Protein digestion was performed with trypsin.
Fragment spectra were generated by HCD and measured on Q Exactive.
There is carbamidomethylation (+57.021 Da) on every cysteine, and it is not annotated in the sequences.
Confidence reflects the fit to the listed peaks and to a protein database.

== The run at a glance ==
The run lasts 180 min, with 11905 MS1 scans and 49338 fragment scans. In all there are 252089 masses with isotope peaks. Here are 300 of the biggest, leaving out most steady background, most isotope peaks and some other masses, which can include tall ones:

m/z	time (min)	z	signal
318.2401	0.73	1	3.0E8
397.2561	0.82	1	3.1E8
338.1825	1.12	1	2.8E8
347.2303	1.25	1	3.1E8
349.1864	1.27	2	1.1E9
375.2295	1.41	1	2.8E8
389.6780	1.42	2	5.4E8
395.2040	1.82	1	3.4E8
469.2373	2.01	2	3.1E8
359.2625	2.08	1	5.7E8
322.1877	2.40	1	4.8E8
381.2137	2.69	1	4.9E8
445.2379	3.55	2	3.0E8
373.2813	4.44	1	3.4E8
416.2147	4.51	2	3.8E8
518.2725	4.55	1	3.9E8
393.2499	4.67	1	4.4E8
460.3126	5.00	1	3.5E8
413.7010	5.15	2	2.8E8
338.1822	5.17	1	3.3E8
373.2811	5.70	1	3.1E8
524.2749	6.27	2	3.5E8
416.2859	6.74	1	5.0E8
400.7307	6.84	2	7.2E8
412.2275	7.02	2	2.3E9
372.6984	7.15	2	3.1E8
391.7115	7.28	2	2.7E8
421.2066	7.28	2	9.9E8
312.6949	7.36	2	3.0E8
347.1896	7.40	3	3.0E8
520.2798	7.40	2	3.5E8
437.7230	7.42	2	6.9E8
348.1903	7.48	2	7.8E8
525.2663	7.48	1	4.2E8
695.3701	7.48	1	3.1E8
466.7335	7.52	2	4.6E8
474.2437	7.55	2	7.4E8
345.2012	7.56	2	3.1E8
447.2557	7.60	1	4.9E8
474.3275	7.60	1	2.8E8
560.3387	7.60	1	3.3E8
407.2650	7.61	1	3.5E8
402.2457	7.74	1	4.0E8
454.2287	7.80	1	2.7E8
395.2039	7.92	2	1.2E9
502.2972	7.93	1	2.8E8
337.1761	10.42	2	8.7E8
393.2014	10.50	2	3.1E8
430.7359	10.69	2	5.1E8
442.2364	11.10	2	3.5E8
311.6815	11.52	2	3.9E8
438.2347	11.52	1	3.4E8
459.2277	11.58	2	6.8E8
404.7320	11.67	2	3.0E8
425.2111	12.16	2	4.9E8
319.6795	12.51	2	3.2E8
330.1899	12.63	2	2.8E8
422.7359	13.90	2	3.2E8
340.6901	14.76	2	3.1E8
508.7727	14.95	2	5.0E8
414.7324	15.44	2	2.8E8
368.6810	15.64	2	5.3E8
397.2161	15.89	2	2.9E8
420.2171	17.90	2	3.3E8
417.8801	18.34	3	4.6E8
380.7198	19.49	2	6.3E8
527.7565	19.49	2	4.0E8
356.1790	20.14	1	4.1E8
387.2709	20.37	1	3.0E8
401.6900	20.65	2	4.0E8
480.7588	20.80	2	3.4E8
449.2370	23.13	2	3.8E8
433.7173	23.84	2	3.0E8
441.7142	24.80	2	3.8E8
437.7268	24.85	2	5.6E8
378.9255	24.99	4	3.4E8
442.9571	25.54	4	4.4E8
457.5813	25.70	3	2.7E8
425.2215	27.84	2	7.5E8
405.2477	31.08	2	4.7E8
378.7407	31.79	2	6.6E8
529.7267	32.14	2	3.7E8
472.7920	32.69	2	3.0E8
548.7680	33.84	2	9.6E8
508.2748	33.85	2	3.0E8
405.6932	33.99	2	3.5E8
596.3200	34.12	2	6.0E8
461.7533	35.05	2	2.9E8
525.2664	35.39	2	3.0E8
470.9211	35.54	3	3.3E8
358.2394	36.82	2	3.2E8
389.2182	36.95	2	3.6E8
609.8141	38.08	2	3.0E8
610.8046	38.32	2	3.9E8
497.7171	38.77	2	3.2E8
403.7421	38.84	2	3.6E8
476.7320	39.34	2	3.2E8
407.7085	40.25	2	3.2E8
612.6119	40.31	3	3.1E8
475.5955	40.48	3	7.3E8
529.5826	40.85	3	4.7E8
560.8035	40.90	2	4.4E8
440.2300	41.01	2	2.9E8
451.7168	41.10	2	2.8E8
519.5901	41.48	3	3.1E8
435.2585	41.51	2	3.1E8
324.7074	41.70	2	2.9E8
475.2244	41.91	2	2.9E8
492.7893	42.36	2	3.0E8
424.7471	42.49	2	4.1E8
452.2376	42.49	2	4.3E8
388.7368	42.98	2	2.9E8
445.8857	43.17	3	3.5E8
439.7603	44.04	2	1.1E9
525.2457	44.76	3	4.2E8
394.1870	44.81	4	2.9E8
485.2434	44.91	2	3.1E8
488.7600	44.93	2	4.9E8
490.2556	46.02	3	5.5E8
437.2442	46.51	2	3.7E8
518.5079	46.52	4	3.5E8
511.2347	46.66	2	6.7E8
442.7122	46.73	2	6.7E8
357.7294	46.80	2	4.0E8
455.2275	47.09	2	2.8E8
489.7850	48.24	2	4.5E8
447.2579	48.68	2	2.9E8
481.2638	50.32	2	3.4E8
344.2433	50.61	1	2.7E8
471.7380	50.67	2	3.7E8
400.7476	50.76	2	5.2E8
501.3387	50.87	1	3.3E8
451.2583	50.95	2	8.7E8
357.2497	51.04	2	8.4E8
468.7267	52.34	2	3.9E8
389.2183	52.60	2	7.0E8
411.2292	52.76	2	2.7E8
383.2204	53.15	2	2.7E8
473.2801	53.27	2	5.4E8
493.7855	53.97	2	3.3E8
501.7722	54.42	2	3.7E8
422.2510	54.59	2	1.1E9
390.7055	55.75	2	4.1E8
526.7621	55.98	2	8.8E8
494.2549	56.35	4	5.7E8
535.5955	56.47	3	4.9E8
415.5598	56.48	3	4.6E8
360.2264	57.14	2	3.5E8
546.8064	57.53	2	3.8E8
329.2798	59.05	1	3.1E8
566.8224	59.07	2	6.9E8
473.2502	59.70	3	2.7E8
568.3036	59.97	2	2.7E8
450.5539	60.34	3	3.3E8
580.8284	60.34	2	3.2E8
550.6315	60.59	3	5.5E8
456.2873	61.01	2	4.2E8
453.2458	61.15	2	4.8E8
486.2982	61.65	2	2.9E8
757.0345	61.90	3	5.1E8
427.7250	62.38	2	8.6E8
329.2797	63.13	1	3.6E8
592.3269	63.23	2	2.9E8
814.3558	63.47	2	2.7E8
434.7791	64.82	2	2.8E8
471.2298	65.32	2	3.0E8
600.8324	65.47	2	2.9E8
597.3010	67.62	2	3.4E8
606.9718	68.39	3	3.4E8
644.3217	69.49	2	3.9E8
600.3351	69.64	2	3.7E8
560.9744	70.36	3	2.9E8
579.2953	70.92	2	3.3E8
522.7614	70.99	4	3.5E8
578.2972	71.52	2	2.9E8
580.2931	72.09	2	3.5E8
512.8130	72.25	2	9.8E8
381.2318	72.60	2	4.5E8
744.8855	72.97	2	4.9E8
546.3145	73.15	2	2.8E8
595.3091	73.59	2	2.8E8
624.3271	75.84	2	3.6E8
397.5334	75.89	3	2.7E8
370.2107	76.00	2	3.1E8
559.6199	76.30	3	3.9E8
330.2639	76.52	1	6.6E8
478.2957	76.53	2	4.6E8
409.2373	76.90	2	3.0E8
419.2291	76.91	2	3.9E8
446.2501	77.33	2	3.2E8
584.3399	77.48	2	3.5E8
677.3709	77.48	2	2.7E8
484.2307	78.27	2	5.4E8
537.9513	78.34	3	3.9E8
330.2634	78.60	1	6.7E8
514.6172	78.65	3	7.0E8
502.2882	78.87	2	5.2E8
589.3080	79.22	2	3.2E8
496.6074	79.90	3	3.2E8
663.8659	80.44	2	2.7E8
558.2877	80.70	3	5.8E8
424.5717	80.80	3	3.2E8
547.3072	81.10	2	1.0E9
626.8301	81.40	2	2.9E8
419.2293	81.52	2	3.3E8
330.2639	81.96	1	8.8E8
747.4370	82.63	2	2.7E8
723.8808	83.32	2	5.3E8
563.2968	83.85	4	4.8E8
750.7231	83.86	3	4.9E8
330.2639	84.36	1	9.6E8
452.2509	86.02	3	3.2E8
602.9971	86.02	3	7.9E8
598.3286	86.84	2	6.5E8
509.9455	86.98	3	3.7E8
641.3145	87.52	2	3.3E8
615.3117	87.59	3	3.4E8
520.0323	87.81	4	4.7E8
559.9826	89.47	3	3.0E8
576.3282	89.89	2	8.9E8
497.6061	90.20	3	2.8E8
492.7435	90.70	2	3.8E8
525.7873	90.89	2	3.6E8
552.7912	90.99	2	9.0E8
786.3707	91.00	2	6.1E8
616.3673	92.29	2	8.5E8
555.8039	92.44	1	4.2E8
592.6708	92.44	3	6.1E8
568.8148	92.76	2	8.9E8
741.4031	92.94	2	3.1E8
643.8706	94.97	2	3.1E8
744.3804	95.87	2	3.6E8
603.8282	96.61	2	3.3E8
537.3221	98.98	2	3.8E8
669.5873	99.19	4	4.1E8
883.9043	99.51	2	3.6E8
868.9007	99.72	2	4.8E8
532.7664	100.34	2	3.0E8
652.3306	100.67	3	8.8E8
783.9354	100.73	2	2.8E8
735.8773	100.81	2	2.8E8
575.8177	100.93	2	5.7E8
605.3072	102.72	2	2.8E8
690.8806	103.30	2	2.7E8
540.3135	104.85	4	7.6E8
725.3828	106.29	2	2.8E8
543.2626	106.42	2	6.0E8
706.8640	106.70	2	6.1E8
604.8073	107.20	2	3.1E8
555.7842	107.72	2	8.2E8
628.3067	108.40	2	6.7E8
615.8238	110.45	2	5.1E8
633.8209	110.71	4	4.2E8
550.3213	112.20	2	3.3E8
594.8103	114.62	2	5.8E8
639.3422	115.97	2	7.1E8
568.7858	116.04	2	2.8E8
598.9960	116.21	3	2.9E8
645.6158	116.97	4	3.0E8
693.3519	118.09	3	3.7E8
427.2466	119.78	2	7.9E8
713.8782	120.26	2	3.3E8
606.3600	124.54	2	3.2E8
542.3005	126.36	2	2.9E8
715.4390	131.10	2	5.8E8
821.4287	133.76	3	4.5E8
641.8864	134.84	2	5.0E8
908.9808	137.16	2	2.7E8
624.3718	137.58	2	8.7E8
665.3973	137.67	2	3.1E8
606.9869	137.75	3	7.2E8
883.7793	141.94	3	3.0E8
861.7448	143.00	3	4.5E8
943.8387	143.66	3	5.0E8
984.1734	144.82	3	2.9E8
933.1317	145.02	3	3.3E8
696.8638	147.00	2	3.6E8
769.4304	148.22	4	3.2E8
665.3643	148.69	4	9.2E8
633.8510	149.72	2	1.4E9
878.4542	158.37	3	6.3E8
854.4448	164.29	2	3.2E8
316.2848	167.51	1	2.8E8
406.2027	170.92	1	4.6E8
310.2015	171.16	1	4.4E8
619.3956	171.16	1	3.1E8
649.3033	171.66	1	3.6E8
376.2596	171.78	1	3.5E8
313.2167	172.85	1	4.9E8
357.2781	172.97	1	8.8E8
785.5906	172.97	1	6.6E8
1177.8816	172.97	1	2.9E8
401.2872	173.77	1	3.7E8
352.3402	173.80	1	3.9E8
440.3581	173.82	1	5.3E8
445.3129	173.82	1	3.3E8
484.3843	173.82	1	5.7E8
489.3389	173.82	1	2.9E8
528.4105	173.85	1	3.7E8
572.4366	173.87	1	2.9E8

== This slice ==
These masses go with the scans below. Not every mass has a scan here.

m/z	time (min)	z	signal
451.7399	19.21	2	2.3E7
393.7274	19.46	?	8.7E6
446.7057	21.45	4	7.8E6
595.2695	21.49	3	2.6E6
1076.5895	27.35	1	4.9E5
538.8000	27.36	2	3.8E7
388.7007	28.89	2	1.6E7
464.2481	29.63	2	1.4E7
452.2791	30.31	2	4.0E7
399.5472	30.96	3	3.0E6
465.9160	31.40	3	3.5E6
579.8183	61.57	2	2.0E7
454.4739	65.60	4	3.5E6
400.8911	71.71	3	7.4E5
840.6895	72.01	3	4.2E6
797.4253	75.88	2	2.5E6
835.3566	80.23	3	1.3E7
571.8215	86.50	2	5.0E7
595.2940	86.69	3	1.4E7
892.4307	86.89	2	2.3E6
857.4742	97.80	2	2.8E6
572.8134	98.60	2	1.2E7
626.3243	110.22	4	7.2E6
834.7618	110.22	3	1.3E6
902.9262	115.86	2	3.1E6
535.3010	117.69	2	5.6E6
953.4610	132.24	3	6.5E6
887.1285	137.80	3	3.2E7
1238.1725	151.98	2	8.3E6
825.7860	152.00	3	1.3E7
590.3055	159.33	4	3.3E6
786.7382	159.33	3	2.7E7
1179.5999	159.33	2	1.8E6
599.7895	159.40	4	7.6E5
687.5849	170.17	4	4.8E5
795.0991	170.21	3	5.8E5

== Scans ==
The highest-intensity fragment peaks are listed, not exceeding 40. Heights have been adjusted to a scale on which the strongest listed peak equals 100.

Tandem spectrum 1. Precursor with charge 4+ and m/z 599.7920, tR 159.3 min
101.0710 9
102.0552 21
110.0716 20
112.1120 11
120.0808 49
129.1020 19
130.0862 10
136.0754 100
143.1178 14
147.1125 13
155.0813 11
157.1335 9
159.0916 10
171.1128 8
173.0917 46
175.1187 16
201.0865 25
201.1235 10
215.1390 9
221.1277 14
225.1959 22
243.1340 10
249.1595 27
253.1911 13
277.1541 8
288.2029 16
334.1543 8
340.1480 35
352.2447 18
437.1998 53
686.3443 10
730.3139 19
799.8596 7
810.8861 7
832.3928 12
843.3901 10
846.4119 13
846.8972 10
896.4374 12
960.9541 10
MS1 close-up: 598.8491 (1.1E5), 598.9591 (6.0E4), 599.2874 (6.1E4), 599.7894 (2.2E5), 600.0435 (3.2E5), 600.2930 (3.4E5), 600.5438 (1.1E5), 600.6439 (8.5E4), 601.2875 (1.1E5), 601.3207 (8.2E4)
Matches: {"AEYLEVAYALIHGELPNAEQK and a calcium ion in place of two protons (+37.947 Da), position not fixed by the fragments": 0.40}
Interpreted peaks:
Imm-Q: 101.0710
Imm-E: 102.0552
Imm-H: 110.0716
y1-H2O: 129.1020
y1-NH3: 130.0862
Imm-Y: 136.0754
y1: 147.1125
a2: 173.0917
b2: 201.0865
y6: 686.3443
y14++: 810.8861
y15++: 846.4119
b15-H2O++: 846.8972

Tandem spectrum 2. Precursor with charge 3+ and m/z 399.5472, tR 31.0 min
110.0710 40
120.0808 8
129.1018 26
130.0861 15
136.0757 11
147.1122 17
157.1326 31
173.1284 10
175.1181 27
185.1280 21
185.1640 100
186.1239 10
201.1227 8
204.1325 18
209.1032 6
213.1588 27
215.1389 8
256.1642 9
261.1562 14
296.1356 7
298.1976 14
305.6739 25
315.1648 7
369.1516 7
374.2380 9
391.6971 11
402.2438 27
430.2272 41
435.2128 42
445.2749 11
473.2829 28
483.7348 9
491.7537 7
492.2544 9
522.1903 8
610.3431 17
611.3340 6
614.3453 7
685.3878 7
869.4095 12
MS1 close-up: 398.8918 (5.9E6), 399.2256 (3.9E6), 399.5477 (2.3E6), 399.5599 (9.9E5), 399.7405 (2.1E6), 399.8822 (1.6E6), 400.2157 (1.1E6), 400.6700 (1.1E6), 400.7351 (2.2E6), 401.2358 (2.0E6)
Matches: {"VIEDASHAIGGK": 0.99}
Interpreted peaks:
Imm-H: 110.0710
y1-H2O: 129.1018
y1-NH3: 130.0861
y1: 147.1122
a2: 185.1640
y2-H2O: 186.1239
y2: 204.1325
b2: 213.1588
y3: 261.1562
internal ASH: 296.1356
y4: 374.2380
y5: 445.2749
y10-H2O++: 483.7348
Probably co-isolated: LAAIPEGK/2 at m/z 399.74, with b2 185.1280, b3 256.1642, y4 430.2272, y6 614.3453, y7 685.3878

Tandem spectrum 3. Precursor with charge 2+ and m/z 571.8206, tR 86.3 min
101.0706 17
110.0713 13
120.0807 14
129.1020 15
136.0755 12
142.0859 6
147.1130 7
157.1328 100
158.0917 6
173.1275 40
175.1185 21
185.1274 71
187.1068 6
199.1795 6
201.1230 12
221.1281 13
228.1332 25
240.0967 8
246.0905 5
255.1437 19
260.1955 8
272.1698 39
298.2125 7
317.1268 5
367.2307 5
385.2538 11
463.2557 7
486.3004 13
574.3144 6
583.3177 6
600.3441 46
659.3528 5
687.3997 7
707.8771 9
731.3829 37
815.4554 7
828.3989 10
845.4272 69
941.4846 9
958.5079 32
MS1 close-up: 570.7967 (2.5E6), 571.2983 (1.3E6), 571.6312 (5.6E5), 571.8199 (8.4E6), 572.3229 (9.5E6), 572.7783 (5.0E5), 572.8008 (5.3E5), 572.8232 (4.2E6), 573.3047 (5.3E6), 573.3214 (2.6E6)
Matches: {"ALLNMNTLPR": 0.99}
Interpreted peaks:
a2: 157.1328
y1-NH3: 158.0917
y1: 175.1185
b2: 185.1274
internal LN: 228.1332
internal NM: 246.0905
y2-NH3: 255.1437
y2: 272.1698
b3: 298.2125
y3: 385.2538
y4: 486.3004
y5-NH3: 583.3177
y5: 600.3441
y6: 731.3829
y7-NH3: 828.3989
y7: 845.4272
y8-NH3: 941.4846
y8: 958.5079

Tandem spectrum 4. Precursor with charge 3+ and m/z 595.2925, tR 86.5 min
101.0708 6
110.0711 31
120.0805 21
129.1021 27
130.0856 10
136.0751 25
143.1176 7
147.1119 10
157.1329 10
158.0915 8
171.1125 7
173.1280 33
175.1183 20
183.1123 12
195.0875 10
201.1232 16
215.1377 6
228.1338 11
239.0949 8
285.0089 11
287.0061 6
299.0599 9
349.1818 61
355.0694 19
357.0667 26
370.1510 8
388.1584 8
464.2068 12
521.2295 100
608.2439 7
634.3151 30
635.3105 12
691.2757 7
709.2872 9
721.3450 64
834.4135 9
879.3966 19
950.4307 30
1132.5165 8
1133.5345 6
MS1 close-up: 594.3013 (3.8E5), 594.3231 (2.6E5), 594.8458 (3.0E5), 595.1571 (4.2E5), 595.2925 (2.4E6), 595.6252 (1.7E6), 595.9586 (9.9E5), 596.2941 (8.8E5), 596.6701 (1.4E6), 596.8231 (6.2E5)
Matches: {"SYHGYTLGALSIGDSSR": 0.99}
Interpreted peaks:
Imm-H: 110.0711
Imm-Y: 136.0751
internal LG-CO: 143.1176
y1-NH3: 158.0915
internal LG: 171.1125
internal LS-CO: 173.1280
y1: 175.1183
internal LS-H2O: 183.1123
internal HG: 195.0875
internal LS: 201.1232
internal TL: 215.1377
y3: 349.1818
b3-H2O: 370.1510
b3: 388.1584
y4: 464.2068
y5: 521.2295
b5: 608.2439
y6: 634.3151
b6-H2O: 691.2757
b6: 709.2872
y7: 721.3450
b8: 879.3966
b9: 950.4307

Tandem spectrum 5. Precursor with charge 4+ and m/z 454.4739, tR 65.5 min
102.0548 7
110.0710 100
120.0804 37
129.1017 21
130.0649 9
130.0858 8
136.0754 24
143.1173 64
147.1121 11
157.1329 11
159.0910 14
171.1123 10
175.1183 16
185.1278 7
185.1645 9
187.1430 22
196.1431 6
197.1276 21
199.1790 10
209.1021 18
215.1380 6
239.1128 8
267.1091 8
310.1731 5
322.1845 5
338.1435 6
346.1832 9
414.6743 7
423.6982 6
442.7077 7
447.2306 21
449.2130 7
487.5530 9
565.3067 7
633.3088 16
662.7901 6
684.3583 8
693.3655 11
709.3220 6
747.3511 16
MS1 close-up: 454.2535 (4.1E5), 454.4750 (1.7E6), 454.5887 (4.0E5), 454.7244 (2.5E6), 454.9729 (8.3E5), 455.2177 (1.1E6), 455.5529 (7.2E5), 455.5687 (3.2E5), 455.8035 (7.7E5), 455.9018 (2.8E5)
Matches: {"AVIAHEYFHNWTGNR": 0.99}
Interpreted peaks:
Imm-E: 102.0548
Imm-H: 110.0710
Imm-F: 120.0804
Imm-Y: 136.0754
a2: 143.1173
internal IA-CO: 157.1329
Imm-W: 159.0910
b2: 171.1123
y1: 175.1183
internal IA: 185.1278
internal AH: 209.1021
internal HE-CO: 239.1128
internal HE: 267.1091
internal IAH: 322.1845
internal AHE: 338.1435
y3: 346.1832
y7++: 442.7077
y4: 447.2306
y11+++: 487.5530
y5: 633.3088
y6: 747.3511

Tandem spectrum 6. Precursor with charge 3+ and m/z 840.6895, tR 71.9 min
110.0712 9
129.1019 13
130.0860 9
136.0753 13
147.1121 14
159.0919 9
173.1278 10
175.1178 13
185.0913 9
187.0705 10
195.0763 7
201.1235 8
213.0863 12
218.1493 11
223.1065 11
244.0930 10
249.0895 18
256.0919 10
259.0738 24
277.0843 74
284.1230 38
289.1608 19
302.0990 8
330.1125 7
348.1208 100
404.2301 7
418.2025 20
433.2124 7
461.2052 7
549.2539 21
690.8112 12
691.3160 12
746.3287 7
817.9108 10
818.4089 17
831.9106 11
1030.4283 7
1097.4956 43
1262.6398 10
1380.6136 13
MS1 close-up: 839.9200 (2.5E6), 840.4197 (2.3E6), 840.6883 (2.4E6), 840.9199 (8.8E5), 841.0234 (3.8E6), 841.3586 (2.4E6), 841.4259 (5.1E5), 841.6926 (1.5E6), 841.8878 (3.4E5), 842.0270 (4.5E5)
Matches: {"M(ox)EAISYGEDQPADPGHDESAWAK": 0.90}
Interpreted peaks:
Imm-H: 110.0712
y1-H2O: 129.1019
y1-NH3: 130.0860
Imm-Y: 136.0753
y1: 147.1121
Imm-W: 159.0919
internal GE: 187.0705
y2-NH3: 201.1235
b2-CH4SO: 213.0863
y2: 218.1493
internal DQ: 244.0930
a2: 249.0895
b2-H2O: 259.0738
b2: 277.0843
b3-CH4SO: 284.1230
internal GED: 302.0990
b3-H2O: 330.1125
b3: 348.1208
y3: 404.2301
a4: 433.2124
b4: 461.2052
y10++: 549.2539
y13++: 690.8112
y13++ isotope: 691.3160
y14-NH3++: 746.3287
y19++: 1030.4283
y10: 1097.4956
y13: 1380.6136

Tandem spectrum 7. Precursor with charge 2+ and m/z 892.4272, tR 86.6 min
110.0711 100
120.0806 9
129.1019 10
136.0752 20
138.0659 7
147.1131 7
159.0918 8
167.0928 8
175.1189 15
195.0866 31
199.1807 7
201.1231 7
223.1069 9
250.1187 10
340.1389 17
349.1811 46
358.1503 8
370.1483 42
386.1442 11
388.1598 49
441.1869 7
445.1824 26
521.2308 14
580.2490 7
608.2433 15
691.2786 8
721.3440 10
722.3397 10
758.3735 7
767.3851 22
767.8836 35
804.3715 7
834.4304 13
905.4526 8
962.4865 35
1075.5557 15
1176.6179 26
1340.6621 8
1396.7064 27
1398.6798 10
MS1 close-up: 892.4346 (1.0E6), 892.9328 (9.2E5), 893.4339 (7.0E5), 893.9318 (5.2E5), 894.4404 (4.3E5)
Same neutral mass as scan 4, at another charge and at about the same time. Shared peaks include scan 4's b3, b5, y1, y3, y5 and y7.
Matches: {"SYHGYTLGALSIGDSSR": 0.99}
Interpreted peaks:
Imm-H: 110.0711
Imm-Y: 136.0752
internal HG-CO: 167.0928
y1: 175.1189
internal HG: 195.0866
internal LS: 201.1231
a2: 223.1069
y3: 349.1811
internal YHG: 358.1503
b3-H2O: 370.1483
b3: 388.1598
b4: 445.1824
y5: 521.2308
a5: 580.2490
b5: 608.2433
b6-H2O: 691.2786
y7: 721.3440
y15-H2O++: 758.3735
y15++: 767.3851
y15++ isotope: 767.8836
b7-H2O: 804.3715
y8: 834.4304
y10: 962.4865
y11: 1075.5557
y12: 1176.6179
y14: 1396.7064

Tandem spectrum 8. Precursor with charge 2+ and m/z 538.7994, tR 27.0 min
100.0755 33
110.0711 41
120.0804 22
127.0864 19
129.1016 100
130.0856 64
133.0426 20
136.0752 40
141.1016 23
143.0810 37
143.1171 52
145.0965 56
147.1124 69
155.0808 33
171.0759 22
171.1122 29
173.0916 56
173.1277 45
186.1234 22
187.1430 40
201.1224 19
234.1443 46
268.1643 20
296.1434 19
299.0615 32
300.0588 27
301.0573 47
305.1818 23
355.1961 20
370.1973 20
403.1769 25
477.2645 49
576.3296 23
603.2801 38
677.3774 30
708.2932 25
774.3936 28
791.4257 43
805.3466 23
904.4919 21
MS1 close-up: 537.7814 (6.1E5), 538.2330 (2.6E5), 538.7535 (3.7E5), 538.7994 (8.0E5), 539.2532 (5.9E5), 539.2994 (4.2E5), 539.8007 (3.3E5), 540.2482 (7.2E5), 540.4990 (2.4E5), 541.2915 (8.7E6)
Matches: {"ATLNTVTAASK": 0.99}
Interpreted peaks:
y1-H2O: 129.1016
y1-NH3: 130.0856
internal AA: 143.0810
a2: 145.0965
y1: 147.1124
b2-H2O: 155.0808
b2: 173.0916
internal TV-CO: 173.1277
internal TV: 201.1224
y2: 234.1443
b3-H2O: 268.1643
y3: 305.1818
y5: 477.2645
y6: 576.3296
y7: 677.3774
y8-NH3: 774.3936
y8: 791.4257

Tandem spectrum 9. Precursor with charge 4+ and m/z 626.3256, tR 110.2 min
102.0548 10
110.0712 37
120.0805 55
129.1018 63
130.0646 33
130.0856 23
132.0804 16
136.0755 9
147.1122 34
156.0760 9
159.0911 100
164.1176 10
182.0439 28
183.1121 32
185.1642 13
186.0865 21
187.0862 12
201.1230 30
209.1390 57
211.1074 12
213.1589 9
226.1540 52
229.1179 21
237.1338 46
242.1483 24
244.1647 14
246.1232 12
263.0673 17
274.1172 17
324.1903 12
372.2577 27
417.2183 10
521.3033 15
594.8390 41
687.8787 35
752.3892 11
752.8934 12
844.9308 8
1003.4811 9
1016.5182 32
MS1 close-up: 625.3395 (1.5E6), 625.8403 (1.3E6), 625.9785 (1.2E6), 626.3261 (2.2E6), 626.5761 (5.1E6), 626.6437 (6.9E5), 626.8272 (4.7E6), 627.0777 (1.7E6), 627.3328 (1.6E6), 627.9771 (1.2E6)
Matches: {"EVLQSWANAEWFTSRPEVPKK": 0.90}
Interpreted peaks:
a1: 102.0548
Imm-F: 120.0805
y1-H2O: 129.1018
y1-NH3: 130.0856
y1: 147.1122
Imm-W: 159.0911
internal VL-CO: 185.1642
internal AN: 186.0865
a2: 201.1230
b2-H2O: 211.1074
internal VL: 213.1589
internal PK: 226.1540
b2: 229.1179
internal LQ: 242.1483
internal SW-CO: 246.1232
internal SW: 274.1172
b3-H2O: 324.1903
y3: 372.2577
y9++: 521.3033
y10++: 594.8390
y11++: 687.8787
y12++: 752.3892
y12++ isotope: 752.8934
y14++: 844.9308

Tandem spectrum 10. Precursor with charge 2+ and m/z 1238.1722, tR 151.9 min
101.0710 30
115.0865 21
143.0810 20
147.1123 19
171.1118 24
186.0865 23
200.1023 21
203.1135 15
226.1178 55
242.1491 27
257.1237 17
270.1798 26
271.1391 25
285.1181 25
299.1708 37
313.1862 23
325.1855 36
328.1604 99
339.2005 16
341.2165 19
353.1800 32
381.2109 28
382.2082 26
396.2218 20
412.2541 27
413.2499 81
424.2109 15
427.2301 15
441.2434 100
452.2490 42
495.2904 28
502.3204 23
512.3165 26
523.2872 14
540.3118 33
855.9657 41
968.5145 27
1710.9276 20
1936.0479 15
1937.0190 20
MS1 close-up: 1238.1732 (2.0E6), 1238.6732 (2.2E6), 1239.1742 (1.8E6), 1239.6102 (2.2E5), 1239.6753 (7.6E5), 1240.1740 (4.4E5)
Matches: {"AAQGIVPQPLNEQQTADLVELLK": 0.90}
Interpreted peaks:
Imm-Q: 101.0710
a2: 115.0865
b2: 143.0810
y1: 147.1123
internal AQG: 257.1237
internal GIV: 270.1798
b3: 271.1391
internal QGI: 299.1708
internal VPQ: 325.1855
b4: 328.1604
internal QPL: 339.2005
a5: 413.2499
b5: 441.2434
y4: 502.3204
a6: 512.3165
b6-NH3: 523.2872
b6: 540.3118
y15++: 855.9657
y17++: 968.5145
y15: 1710.9276
y17: 1936.0479

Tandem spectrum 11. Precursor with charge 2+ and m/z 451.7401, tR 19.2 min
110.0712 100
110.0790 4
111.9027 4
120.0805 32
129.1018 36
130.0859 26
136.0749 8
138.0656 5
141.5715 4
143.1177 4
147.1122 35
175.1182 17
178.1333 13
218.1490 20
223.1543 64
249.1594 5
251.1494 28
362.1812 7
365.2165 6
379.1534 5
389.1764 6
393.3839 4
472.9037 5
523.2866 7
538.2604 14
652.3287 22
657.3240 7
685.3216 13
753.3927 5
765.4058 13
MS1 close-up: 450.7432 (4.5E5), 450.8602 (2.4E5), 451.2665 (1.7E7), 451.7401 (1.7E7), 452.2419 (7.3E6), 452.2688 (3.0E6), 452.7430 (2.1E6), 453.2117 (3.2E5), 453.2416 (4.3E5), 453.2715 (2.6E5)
Matches: {"HIETGFAK": 0.99}
Interpreted peaks:
Imm-H: 110.0712
Imm-F: 120.0805
y1-H2O: 129.1018
y1-NH3: 130.0859
y1: 147.1122
y2: 218.1490
a2: 223.1543
b2: 251.1494
b3-H2O: 362.1812
y3: 365.2165
y5: 523.2866
b5: 538.2604
y6: 652.3287
b6: 685.3216
y7: 765.4058

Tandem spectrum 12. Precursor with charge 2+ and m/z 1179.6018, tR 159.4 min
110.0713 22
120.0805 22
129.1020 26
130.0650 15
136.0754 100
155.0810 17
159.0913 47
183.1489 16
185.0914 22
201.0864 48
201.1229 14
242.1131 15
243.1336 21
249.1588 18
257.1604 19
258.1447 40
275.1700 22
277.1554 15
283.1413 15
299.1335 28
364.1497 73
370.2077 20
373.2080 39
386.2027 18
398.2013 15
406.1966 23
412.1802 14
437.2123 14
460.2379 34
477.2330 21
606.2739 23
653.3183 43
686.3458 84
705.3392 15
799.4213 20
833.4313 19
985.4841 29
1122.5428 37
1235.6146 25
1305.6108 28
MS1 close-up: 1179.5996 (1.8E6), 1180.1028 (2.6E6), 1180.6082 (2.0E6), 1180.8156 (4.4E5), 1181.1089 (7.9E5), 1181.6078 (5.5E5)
Matches: {"AEYLEVAYALIHGELPNAEQK": 0.99}
Interpreted peaks:
Imm-H: 110.0713
y1-H2O: 129.1020
Imm-Y: 136.0754
b2: 201.0864
internal LE: 243.1336
internal YL-CO: 249.1588
y2-H2O: 257.1604
y2-NH3: 258.1447
y2: 275.1700
internal YL: 277.1554
internal PNA: 283.1413
b3: 364.1497
y3-H2O: 386.2027
internal EYL: 406.1966
internal PNAE: 412.1802
internal IHGE: 437.2123
b4: 477.2330
b5: 606.2739
y6: 686.3458
b6: 705.3392
y7: 799.4213
y9: 985.4841
y10: 1122.5428
y11: 1235.6146

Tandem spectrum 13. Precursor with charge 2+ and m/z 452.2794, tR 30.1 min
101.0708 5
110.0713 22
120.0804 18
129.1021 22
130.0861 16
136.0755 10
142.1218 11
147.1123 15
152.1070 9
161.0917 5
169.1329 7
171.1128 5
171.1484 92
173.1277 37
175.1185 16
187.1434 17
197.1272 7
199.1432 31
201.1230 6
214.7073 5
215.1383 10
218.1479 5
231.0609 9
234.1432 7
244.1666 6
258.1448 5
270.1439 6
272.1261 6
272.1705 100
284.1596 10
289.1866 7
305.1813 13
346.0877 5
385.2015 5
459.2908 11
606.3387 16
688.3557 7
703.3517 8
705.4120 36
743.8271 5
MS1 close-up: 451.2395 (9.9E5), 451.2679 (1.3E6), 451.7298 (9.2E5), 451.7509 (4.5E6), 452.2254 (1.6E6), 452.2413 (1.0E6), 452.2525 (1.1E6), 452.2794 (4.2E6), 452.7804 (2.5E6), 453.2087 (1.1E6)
Matches: no confident match

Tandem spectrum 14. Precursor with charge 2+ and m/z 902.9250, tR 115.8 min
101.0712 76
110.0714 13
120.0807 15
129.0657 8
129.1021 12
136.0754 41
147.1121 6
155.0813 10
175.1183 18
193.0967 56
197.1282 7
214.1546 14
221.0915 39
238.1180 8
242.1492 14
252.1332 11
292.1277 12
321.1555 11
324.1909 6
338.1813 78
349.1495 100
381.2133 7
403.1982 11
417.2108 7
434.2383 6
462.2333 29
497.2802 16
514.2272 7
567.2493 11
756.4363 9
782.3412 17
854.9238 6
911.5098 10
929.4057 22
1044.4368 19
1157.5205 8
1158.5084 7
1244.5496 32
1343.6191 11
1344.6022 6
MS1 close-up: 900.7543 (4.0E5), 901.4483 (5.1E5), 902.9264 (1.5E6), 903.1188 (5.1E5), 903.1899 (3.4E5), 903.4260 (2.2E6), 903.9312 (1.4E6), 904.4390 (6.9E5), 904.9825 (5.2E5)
Matches: {"GYQLVSLDFSQGGDYR": 0.99}
Interpreted peaks:
Imm-Q: 101.0712
Imm-F: 120.0807
Imm-Y: 136.0754
y1: 175.1183
a2: 193.0967
internal QL-CO: 214.1546
b2: 221.0915
internal QL: 242.1492
internal YQ: 292.1277
a3: 321.1555
y2: 338.1813
b3: 349.1495
a4: 434.2383
b4: 462.2333
y5: 567.2493
y7: 782.3412
y8: 929.4057
y9: 1044.4368
y10: 1157.5205
y11: 1244.5496
y12: 1343.6191

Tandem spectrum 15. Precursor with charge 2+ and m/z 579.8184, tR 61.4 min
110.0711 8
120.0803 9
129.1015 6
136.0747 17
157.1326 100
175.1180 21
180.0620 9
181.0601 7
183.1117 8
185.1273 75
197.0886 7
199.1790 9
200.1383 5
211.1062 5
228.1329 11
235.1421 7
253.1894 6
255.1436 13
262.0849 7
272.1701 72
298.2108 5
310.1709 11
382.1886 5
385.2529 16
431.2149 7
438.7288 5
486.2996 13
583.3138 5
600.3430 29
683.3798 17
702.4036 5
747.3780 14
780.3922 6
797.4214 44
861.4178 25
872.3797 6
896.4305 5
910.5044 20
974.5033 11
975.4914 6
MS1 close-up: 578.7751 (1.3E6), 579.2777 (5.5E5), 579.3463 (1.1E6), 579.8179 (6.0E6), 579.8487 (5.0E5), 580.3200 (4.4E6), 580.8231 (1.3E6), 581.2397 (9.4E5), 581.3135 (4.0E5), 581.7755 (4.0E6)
Compared with scan 3, this peptide measures about 16.00 Da heavier. Shared peaks include that scan's b2, b3, y1, y2, y3, y4 and y5. Shifted by that mass: scan 3's y6 to 747.3780, y7 to 861.4178, y8 to 974.5033.
Matches: {"ALLNM(ox)NTLPR": 0.99}
Interpreted peaks:
a2: 157.1326
y1: 175.1180
b2: 185.1273
internal LN-CO: 200.1383
internal LN: 228.1329
y2-NH3: 255.1436
internal NM(ox): 262.0849
y2: 272.1701
b3: 298.2108
y3: 385.2529
y7++: 431.2149
y4: 486.2996
y5-NH3: 583.3138
y5: 600.3430
y6-CH4SO: 683.3798
y6: 747.3780
y7-CH4SO: 797.4214
y7: 861.4178
y8-CH4SO: 910.5044
y8: 974.5033

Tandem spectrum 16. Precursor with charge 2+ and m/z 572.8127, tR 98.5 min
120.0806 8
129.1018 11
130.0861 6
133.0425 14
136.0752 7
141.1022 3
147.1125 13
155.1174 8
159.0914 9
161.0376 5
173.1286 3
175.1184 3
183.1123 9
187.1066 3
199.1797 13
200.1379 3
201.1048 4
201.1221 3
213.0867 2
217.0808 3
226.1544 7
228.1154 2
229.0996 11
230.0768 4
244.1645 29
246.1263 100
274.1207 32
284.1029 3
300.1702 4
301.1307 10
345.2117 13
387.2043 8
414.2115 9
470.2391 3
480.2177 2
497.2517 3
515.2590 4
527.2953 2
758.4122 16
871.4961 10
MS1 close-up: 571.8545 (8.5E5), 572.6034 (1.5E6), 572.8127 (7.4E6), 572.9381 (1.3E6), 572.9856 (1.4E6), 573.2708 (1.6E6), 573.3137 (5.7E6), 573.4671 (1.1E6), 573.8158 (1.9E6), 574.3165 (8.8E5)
Matches: {"CLIWNITPK": 0.99}
Interpreted peaks:
y1-H2O: 129.1018
y1-NH3: 130.0861
a1: 133.0425
y1: 147.1125
Imm-W: 159.0914
y2-H2O: 226.1544
y2: 244.1645
a2: 246.1263
b2: 274.1207
internal IW: 300.1702
internal WN: 301.1307
y3: 345.2117
b3: 387.2043
internal IWN: 414.2115
internal WNIT: 515.2590
internal LIWN: 527.2953
y6: 758.4122
y7: 871.4961

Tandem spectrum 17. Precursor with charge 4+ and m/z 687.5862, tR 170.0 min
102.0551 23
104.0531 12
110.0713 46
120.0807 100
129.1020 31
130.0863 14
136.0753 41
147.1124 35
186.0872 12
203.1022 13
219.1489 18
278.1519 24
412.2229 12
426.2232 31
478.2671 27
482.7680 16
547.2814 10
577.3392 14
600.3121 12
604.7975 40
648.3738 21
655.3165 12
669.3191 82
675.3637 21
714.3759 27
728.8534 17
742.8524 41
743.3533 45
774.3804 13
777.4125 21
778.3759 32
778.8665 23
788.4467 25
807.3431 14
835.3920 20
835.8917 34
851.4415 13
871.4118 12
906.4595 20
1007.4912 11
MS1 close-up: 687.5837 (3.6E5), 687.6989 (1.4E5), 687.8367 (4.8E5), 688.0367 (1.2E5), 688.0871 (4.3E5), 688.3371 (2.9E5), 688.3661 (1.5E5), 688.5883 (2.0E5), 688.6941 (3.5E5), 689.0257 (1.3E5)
Matches: {"LRSELDHLEDEFANATEEAVSIMK": 0.99}
Interpreted peaks:
Imm-E: 102.0551
Imm-M: 104.0531
Imm-H: 110.0713
Imm-F: 120.0807
y1-H2O: 129.1020
y1-NH3: 130.0863
y1: 147.1124
internal AN: 186.0872
y2: 278.1519
b7++: 426.2232
y4: 478.2671
b8++: 482.7680
b9++: 547.2814
y5: 577.3392
b10++: 604.7975
y6: 648.3738
b11++: 669.3191
b6: 714.3759
b12++: 742.8524
b12++ isotope: 743.3533
y7: 777.4125
b13++: 778.3759
b14++: 835.3920
b14++ isotope: 835.8917
b7: 851.4415
y8: 906.4595
y9: 1007.4912

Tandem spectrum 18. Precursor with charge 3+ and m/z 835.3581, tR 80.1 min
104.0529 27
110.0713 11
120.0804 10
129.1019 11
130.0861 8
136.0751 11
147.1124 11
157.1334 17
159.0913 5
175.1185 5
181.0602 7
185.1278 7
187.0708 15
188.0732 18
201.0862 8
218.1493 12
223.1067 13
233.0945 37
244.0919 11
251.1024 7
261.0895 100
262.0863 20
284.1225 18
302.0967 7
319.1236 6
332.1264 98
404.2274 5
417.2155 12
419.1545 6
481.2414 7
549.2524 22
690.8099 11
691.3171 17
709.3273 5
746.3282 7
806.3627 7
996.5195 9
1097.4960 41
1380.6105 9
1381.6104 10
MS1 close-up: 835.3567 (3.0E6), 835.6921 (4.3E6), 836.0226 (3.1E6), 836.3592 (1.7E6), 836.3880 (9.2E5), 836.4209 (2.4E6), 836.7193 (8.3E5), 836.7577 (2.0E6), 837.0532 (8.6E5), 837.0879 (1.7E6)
Against scan 6, this peptide measures about 15.99 Da lighter. The peaks in common include that scan's y1, y2, y3, y10, y10++, y13 and y13++. Moved by the same mass: that scan's b2 to 261.0895, b3 to 332.1264.
Matches: {"MEAISYGEDQPADPGHDESAWAK": 0.90}
Interpreted peaks:
Imm-M: 104.0529
Imm-H: 110.0713
y1-H2O: 129.1019
y1-NH3: 130.0861
Imm-Y: 136.0751
y1: 147.1124
internal AI-CO: 157.1334
Imm-W: 159.0913
internal AI: 185.1278
internal GE: 187.0708
internal EA: 201.0862
y2: 218.1493
internal SY-CO: 223.1067
a2: 233.0945
internal DQ: 244.0919
internal SY: 251.1024
b2: 261.0895
internal PAD: 284.1225
internal GED: 302.0967
b3: 332.1264
y3: 404.2274
y10++: 549.2524
y13++: 690.8099
y13++ isotope: 691.3171
y14-NH3++: 746.3282
y7: 806.3627
y10: 1097.4960
y13: 1380.6105
y13 isotope: 1381.6104

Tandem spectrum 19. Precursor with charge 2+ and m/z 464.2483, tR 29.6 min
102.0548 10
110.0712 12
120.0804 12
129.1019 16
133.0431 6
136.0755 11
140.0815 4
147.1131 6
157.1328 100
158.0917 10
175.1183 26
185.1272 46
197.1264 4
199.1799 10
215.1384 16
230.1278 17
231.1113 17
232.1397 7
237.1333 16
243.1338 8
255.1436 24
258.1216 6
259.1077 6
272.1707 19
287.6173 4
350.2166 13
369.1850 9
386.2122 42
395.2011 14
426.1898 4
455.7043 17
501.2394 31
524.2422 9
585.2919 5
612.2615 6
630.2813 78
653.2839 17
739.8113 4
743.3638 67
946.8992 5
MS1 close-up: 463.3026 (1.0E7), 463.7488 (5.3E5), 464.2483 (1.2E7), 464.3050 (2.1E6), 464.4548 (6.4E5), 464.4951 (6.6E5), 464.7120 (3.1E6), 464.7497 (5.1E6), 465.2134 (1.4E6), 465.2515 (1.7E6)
Matches: {"ALIEDNPR": 0.99}
Interpreted peaks:
Imm-E: 102.0548
a2: 157.1328
y1-NH3: 158.0917
y1: 175.1183
b2: 185.1272
internal IE-CO: 215.1384
internal IE: 243.1338
y2-NH3: 255.1436
y2: 272.1707
y3-NH3: 369.1850
y3: 386.2122
y4: 501.2394
y5: 630.2813
y6: 743.3638

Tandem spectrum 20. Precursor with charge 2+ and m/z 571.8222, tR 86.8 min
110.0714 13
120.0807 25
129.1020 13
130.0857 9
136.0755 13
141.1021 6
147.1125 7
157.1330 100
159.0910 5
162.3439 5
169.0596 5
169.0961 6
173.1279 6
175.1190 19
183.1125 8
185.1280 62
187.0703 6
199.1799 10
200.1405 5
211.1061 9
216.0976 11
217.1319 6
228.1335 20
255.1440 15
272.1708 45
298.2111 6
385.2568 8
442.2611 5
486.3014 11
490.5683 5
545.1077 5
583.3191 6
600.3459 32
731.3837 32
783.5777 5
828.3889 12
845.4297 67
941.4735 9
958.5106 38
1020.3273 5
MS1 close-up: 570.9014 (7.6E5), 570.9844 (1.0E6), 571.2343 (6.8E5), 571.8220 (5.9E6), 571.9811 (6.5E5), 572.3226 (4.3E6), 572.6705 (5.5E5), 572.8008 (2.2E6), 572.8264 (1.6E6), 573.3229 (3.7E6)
Same precursor as scan 3. Shared peaks include that scan's y1, y2, y3, y4, y5, y6, y7 and y8.
Matches: {"ALLNMNTLPR": 0.99}
Interpreted peaks:
a2: 157.1330
y1: 175.1190
b2: 185.1280
internal LN-CO: 200.1405
internal NT: 216.0976
internal LN: 228.1335
y2-NH3: 255.1440
y2: 272.1708
b3: 298.2111
y3: 385.2568
y4: 486.3014
y5-NH3: 583.3191
y5: 600.3459
y6: 731.3837
y7: 845.4297
y8: 958.5106

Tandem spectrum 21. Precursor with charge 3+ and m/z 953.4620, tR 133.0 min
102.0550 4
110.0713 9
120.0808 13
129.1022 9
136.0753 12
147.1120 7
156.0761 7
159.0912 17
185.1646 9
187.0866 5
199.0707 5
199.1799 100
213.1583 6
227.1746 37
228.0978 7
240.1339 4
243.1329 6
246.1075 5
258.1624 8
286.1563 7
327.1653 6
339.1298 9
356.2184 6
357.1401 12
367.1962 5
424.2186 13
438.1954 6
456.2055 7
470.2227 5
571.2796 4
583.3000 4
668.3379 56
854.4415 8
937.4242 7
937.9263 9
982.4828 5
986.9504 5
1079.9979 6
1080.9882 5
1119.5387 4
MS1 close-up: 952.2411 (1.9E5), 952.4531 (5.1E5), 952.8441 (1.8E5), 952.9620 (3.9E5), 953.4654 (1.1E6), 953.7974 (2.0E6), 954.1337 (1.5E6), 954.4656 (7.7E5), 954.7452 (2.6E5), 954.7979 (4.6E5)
Matches: not identified

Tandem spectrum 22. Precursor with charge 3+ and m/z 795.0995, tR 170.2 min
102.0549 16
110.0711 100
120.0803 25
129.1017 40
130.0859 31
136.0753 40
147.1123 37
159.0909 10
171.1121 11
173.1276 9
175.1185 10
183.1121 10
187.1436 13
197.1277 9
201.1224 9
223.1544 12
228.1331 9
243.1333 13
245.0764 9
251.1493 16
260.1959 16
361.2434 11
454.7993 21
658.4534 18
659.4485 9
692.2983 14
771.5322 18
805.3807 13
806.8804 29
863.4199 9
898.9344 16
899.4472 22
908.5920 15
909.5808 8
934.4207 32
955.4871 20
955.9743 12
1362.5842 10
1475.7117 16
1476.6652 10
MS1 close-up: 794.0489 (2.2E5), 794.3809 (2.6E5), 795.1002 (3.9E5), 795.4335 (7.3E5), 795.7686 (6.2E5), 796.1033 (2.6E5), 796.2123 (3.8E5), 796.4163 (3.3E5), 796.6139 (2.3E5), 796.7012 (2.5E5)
Matches: {"RYNEELELEDAIHIALLTLK": 0.99}
Interpreted peaks:
Imm-E: 102.0549
Imm-H: 110.0711
y1-H2O: 129.1017
y1-NH3: 130.0859
Imm-Y: 136.0753
y1: 147.1123
internal IH-CO: 223.1544
internal EL: 243.1333
internal ED: 245.0764
internal IH: 251.1493
y2: 260.1959
y3: 361.2434
y8++: 454.7993
y6: 658.4534
b5: 692.2983
y7: 771.5322
b6: 805.3807
b13++: 806.8804
b14++: 863.4199
b15++: 898.9344
y8: 908.5920
b7: 934.4207
b16++: 955.4871

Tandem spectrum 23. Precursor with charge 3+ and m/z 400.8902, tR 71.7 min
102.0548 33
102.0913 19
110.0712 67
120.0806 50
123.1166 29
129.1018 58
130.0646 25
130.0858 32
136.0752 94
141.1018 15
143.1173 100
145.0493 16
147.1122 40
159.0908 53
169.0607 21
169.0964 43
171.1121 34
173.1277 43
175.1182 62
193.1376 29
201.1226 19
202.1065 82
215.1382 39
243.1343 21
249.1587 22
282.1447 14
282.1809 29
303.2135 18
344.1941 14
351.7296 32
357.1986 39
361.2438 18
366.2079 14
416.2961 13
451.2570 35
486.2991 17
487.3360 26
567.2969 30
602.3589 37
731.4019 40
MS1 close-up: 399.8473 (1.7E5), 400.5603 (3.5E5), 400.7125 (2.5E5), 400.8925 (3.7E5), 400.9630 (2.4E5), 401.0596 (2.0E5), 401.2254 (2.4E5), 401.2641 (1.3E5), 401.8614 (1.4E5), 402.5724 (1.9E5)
Matches: {"EGLGLEDALKR": 0.99}
Interpreted peaks:
a1: 102.0548
b2-H2O: 169.0607
y1: 175.1182
b3-H2O: 282.1447
y2: 303.2135
y6-H2O++: 357.1986
y6++: 366.2079
y3: 416.2961
y8++: 451.2570
y4: 487.3360
y5: 602.3589
y6: 731.4019

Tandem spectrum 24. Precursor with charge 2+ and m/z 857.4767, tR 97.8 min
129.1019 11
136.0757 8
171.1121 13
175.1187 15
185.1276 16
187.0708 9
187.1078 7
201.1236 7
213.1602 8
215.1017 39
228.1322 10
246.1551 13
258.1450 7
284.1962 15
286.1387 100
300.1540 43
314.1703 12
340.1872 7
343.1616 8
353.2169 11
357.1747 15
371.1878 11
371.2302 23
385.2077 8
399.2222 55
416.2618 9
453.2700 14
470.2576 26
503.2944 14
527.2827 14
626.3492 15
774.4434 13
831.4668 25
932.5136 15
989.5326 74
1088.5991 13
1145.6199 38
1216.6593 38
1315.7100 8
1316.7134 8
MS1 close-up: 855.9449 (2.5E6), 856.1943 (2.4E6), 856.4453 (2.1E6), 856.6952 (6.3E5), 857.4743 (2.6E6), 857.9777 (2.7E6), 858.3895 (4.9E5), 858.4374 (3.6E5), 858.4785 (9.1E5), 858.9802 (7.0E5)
Matches: {"VDALVAGVGTGGTISGIAR": 0.99}
Interpreted peaks:
internal VA: 171.1121
y1: 175.1187
internal AL: 185.1276
internal DA: 187.0708
a2: 187.1078
internal IS: 201.1236
internal LV: 213.1602
b2: 215.1017
internal VAG: 228.1322
y2: 246.1551
a3: 258.1450
internal ALV: 284.1962
b3: 286.1387
internal DAL: 300.1540
a4: 371.2302
b4: 399.2222
y4: 416.2618
y5: 503.2944
b7: 626.3492
y8: 774.4434
y9: 831.4668
y10: 932.5136
y11: 989.5326
y12: 1088.5991
y13: 1145.6199
y14: 1216.6593

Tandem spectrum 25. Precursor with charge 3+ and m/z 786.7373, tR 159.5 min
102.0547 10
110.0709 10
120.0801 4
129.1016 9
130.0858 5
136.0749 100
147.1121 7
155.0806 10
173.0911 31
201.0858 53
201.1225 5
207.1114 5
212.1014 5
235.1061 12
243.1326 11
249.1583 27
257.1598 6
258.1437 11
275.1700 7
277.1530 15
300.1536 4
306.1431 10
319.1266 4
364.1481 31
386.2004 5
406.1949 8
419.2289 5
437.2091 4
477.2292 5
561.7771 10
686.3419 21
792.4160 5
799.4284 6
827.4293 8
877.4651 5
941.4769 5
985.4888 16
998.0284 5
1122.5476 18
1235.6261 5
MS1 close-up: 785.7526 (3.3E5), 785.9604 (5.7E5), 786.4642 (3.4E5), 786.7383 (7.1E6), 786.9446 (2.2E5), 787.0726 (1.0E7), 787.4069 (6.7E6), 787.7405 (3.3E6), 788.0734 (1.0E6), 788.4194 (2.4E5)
Same neutral mass as scan 12, in a different charge state and at about the same time. Shared peaks include that scan's b3, b4, y2, y6, y7, y9, y10 and y11.
Matches: {"AEYLEVAYALIHGELPNAEQK": 0.99}
Interpreted peaks:
Imm-E: 102.0547
Imm-H: 110.0709
y1-H2O: 129.1016
y1-NH3: 130.0858
Imm-Y: 136.0749
y1: 147.1121
a2: 173.0911
b2: 201.0858
internal AY-CO: 207.1114
internal PN: 212.1014
internal AY: 235.1061
internal LE: 243.1326
internal YL-CO: 249.1583
y2-H2O: 257.1598
y2-NH3: 258.1437
y2: 275.1700
internal YL: 277.1530
internal EVA: 300.1536
internal AYA: 306.1431
b3: 364.1481
y3-H2O: 386.2004
internal EYL: 406.1949
internal AYAL: 419.2289
internal IHGE: 437.2091
b4: 477.2292
y10++: 561.7771
y6: 686.3419
y7: 799.4284
y15++: 827.4293
y17++: 941.4769
y9: 985.4888
y18++: 998.0284
y10: 1122.5476
y11: 1235.6261

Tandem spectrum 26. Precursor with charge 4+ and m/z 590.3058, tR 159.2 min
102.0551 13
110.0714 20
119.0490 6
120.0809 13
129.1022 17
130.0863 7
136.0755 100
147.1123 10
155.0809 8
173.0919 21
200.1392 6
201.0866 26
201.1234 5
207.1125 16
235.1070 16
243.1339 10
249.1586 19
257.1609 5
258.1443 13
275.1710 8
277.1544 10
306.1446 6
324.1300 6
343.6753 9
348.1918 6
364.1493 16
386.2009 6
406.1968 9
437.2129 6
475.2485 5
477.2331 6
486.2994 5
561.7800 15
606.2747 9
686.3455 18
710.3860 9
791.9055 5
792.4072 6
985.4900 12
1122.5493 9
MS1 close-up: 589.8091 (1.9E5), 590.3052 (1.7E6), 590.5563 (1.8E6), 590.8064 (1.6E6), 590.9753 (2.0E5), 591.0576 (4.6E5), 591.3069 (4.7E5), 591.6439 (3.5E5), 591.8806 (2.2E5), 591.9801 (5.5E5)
Same neutral mass as scan 25, in a different charge state and at about the same time. Shared peaks include scan 25's b3, b4, y1, y2, y6, y9, y10 and y10++.
Matches: {"AEYLEVAYALIHGELPNAEQK": 0.99}
Interpreted peaks:
Imm-E: 102.0551
Imm-H: 110.0714
y1-H2O: 129.1022
y1-NH3: 130.0863
Imm-Y: 136.0755
y1: 147.1123
a2: 173.0919
b2: 201.0866
internal AY-CO: 207.1125
internal AY: 235.1070
internal LE: 243.1339
internal YL-CO: 249.1586
y2-H2O: 257.1609
y2-NH3: 258.1443
y2: 275.1710
internal YL: 277.1544
internal AYA: 306.1446
internal HGE: 324.1300
y6++: 343.6753
internal YAL: 348.1918
b3: 364.1493
y3-H2O: 386.2009
internal EYL: 406.1968
internal IHGE: 437.2129
y4: 475.2485
b4: 477.2331
y10++: 561.7800
b5: 606.2747
y6: 686.3455
y13++: 710.3860
y14++: 791.9055
y14++ isotope: 792.4072
y9: 985.4900
y10: 1122.5493

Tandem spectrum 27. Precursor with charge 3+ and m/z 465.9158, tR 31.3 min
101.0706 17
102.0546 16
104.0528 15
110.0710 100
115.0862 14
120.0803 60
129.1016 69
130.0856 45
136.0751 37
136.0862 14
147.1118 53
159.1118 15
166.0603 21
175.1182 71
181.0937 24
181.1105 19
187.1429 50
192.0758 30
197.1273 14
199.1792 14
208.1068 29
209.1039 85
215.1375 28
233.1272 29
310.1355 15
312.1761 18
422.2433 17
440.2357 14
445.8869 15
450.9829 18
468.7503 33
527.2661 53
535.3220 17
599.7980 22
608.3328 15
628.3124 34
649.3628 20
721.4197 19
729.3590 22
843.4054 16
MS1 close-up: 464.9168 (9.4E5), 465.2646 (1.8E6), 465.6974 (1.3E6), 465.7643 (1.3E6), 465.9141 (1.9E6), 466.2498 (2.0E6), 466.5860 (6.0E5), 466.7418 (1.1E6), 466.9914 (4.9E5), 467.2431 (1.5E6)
Matches: {"QPTLLNTTSQHR": 0.99}
Interpreted peaks:
a1: 101.0706
Imm-H: 110.0710
y1: 175.1182
b2-H2O: 208.1068
b3-NH3: 310.1355
y2: 312.1761
y3: 440.2357
y4: 527.2661
b5-H2O: 535.3220
y5: 628.3124
b6-H2O: 649.3628
y6: 729.3590
y7: 843.4054

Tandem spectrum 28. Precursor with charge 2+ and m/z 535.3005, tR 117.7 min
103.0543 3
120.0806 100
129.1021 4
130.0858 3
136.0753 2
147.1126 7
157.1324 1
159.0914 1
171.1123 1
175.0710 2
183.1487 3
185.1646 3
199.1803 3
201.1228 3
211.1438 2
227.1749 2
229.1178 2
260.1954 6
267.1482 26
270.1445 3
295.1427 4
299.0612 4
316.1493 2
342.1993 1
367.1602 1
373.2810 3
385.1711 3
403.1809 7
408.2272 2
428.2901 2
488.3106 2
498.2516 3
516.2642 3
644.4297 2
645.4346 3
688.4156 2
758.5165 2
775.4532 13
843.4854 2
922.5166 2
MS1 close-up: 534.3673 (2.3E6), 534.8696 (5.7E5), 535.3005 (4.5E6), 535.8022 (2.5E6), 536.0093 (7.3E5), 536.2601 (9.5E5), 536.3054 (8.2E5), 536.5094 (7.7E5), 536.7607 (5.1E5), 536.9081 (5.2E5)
Matches: {"FFSSLDLLK": 0.99}
Interpreted peaks:
Imm-F: 120.0806
y1-H2O: 129.1021
y1-NH3: 130.0858
y1: 147.1126
internal SS: 175.0710
internal LL-CO: 199.1803
internal SL: 201.1228
internal LL: 227.1749
internal LD: 229.1178
y2: 260.1954
a2: 267.1482
b2: 295.1427
internal SLD: 316.1493
internal LDL: 342.1993
y3: 373.2810
internal SSLD: 403.1809
y4: 488.3106
y6: 688.4156
y7: 775.4532
y8: 922.5166

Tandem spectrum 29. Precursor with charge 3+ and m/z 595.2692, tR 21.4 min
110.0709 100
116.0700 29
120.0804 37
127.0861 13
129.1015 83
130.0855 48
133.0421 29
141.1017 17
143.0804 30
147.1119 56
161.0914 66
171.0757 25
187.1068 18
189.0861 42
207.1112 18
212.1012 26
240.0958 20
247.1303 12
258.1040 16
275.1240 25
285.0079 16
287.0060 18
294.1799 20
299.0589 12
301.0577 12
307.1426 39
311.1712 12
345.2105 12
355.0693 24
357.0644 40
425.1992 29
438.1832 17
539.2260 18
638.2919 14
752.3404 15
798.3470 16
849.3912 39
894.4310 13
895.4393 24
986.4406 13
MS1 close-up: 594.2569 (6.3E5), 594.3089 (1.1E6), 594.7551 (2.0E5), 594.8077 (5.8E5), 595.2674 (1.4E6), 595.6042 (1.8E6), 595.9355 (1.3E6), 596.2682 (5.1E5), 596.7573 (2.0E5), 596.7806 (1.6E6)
Matches: {"TSSFTHHHPNVTMCK": 0.99}
Interpreted peaks:
Imm-H: 110.0709
Imm-F: 120.0804
y1-H2O: 129.1015
y1-NH3: 130.0855
Imm-C(cam): 133.0421
y1: 147.1119
a2: 161.0914
b2-H2O: 171.0757
b2: 189.0861
internal PN: 212.1012
internal HH-CO: 247.1303
b3-H2O: 258.1040
internal HH: 275.1240
y2: 307.1426
internal PNV: 311.1712
y7++: 425.1992
y3: 438.1832
y4: 539.2260
y5: 638.2919
y6: 752.3404
b7: 798.3470
y7: 849.3912
y8: 986.4406

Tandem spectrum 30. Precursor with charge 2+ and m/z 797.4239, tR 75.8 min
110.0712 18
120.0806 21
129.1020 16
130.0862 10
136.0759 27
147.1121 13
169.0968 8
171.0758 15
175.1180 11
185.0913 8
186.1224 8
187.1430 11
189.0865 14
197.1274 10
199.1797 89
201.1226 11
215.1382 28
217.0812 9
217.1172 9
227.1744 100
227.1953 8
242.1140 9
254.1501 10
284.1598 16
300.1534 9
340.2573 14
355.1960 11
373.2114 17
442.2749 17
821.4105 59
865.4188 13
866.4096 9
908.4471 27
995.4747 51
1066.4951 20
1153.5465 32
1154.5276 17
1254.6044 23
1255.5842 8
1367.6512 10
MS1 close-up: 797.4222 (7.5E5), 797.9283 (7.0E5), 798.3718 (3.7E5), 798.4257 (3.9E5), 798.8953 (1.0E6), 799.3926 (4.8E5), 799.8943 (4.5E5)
Matches: {"LILTSASSPTSYRPT": 0.99}
Interpreted peaks:
Imm-Y: 136.0759
internal TS-H2O: 171.0758
internal SP: 185.0913
internal LT-CO: 187.1430
internal TS: 189.0865
internal LT-H2O: 197.1274
a2: 199.1797
internal LT: 215.1382
y2: 217.1172
b2: 227.1744
b3: 340.2573
y7: 821.4105
y8: 908.4471
y9: 995.4747
y11: 1153.5465
y12: 1254.6044

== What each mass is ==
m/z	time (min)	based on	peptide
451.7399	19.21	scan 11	HIETGFAK
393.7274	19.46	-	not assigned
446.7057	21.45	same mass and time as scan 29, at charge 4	TSSFTHHHPNVTMCK
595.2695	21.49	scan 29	TSSFTHHHPNVTMCK
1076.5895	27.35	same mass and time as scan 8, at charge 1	ATLNTVTAASK
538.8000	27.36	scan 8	ATLNTVTAASK
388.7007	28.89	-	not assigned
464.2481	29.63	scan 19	ALIEDNPR
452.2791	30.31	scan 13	not assigned
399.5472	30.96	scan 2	VIEDASHAIGGK
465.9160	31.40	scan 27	QPTLLNTTSQHR
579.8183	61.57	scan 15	ALLNM(ox)NTLPR
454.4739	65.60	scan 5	AVIAHEYFHNWTGNR
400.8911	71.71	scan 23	EGLGLEDALKR
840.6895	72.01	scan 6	M(ox)EAISYGEDQPADPGHDESAWAK
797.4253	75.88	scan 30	LILTSASSPTSYRPT
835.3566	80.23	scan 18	MEAISYGEDQPADPGHDESAWAK
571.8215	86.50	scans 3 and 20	ALLNMNTLPR
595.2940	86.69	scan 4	SYHGYTLGALSIGDSSR
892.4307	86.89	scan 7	SYHGYTLGALSIGDSSR
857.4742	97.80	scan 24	VDALVAGVGTGGTISGIAR
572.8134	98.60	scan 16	CLIWNITPK
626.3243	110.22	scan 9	EVLQSWANAEWFTSRPEVPKK
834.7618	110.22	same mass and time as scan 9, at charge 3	EVLQSWANAEWFTSRPEVPKK
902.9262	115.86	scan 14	GYQLVSLDFSQGGDYR
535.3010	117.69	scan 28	FFSSLDLLK
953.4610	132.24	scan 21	not assigned
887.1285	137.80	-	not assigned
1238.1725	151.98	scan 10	AAQGIVPQPLNEQQTADLVELLK
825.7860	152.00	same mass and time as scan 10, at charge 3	AAQGIVPQPLNEQQTADLVELLK
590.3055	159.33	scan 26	AEYLEVAYALIHGELPNAEQK
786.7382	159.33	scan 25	AEYLEVAYALIHGELPNAEQK
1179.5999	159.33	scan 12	AEYLEVAYALIHGELPNAEQK
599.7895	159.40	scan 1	AEYLEVAYALIHGELPNAEQK + a calcium ion in place of two protons (+37.947 Da) (site open) (only a guess)
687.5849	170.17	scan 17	LRSELDHLEDEFANATEEAVSIMK
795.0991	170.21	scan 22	RYNEELELEDAIHIALLTLK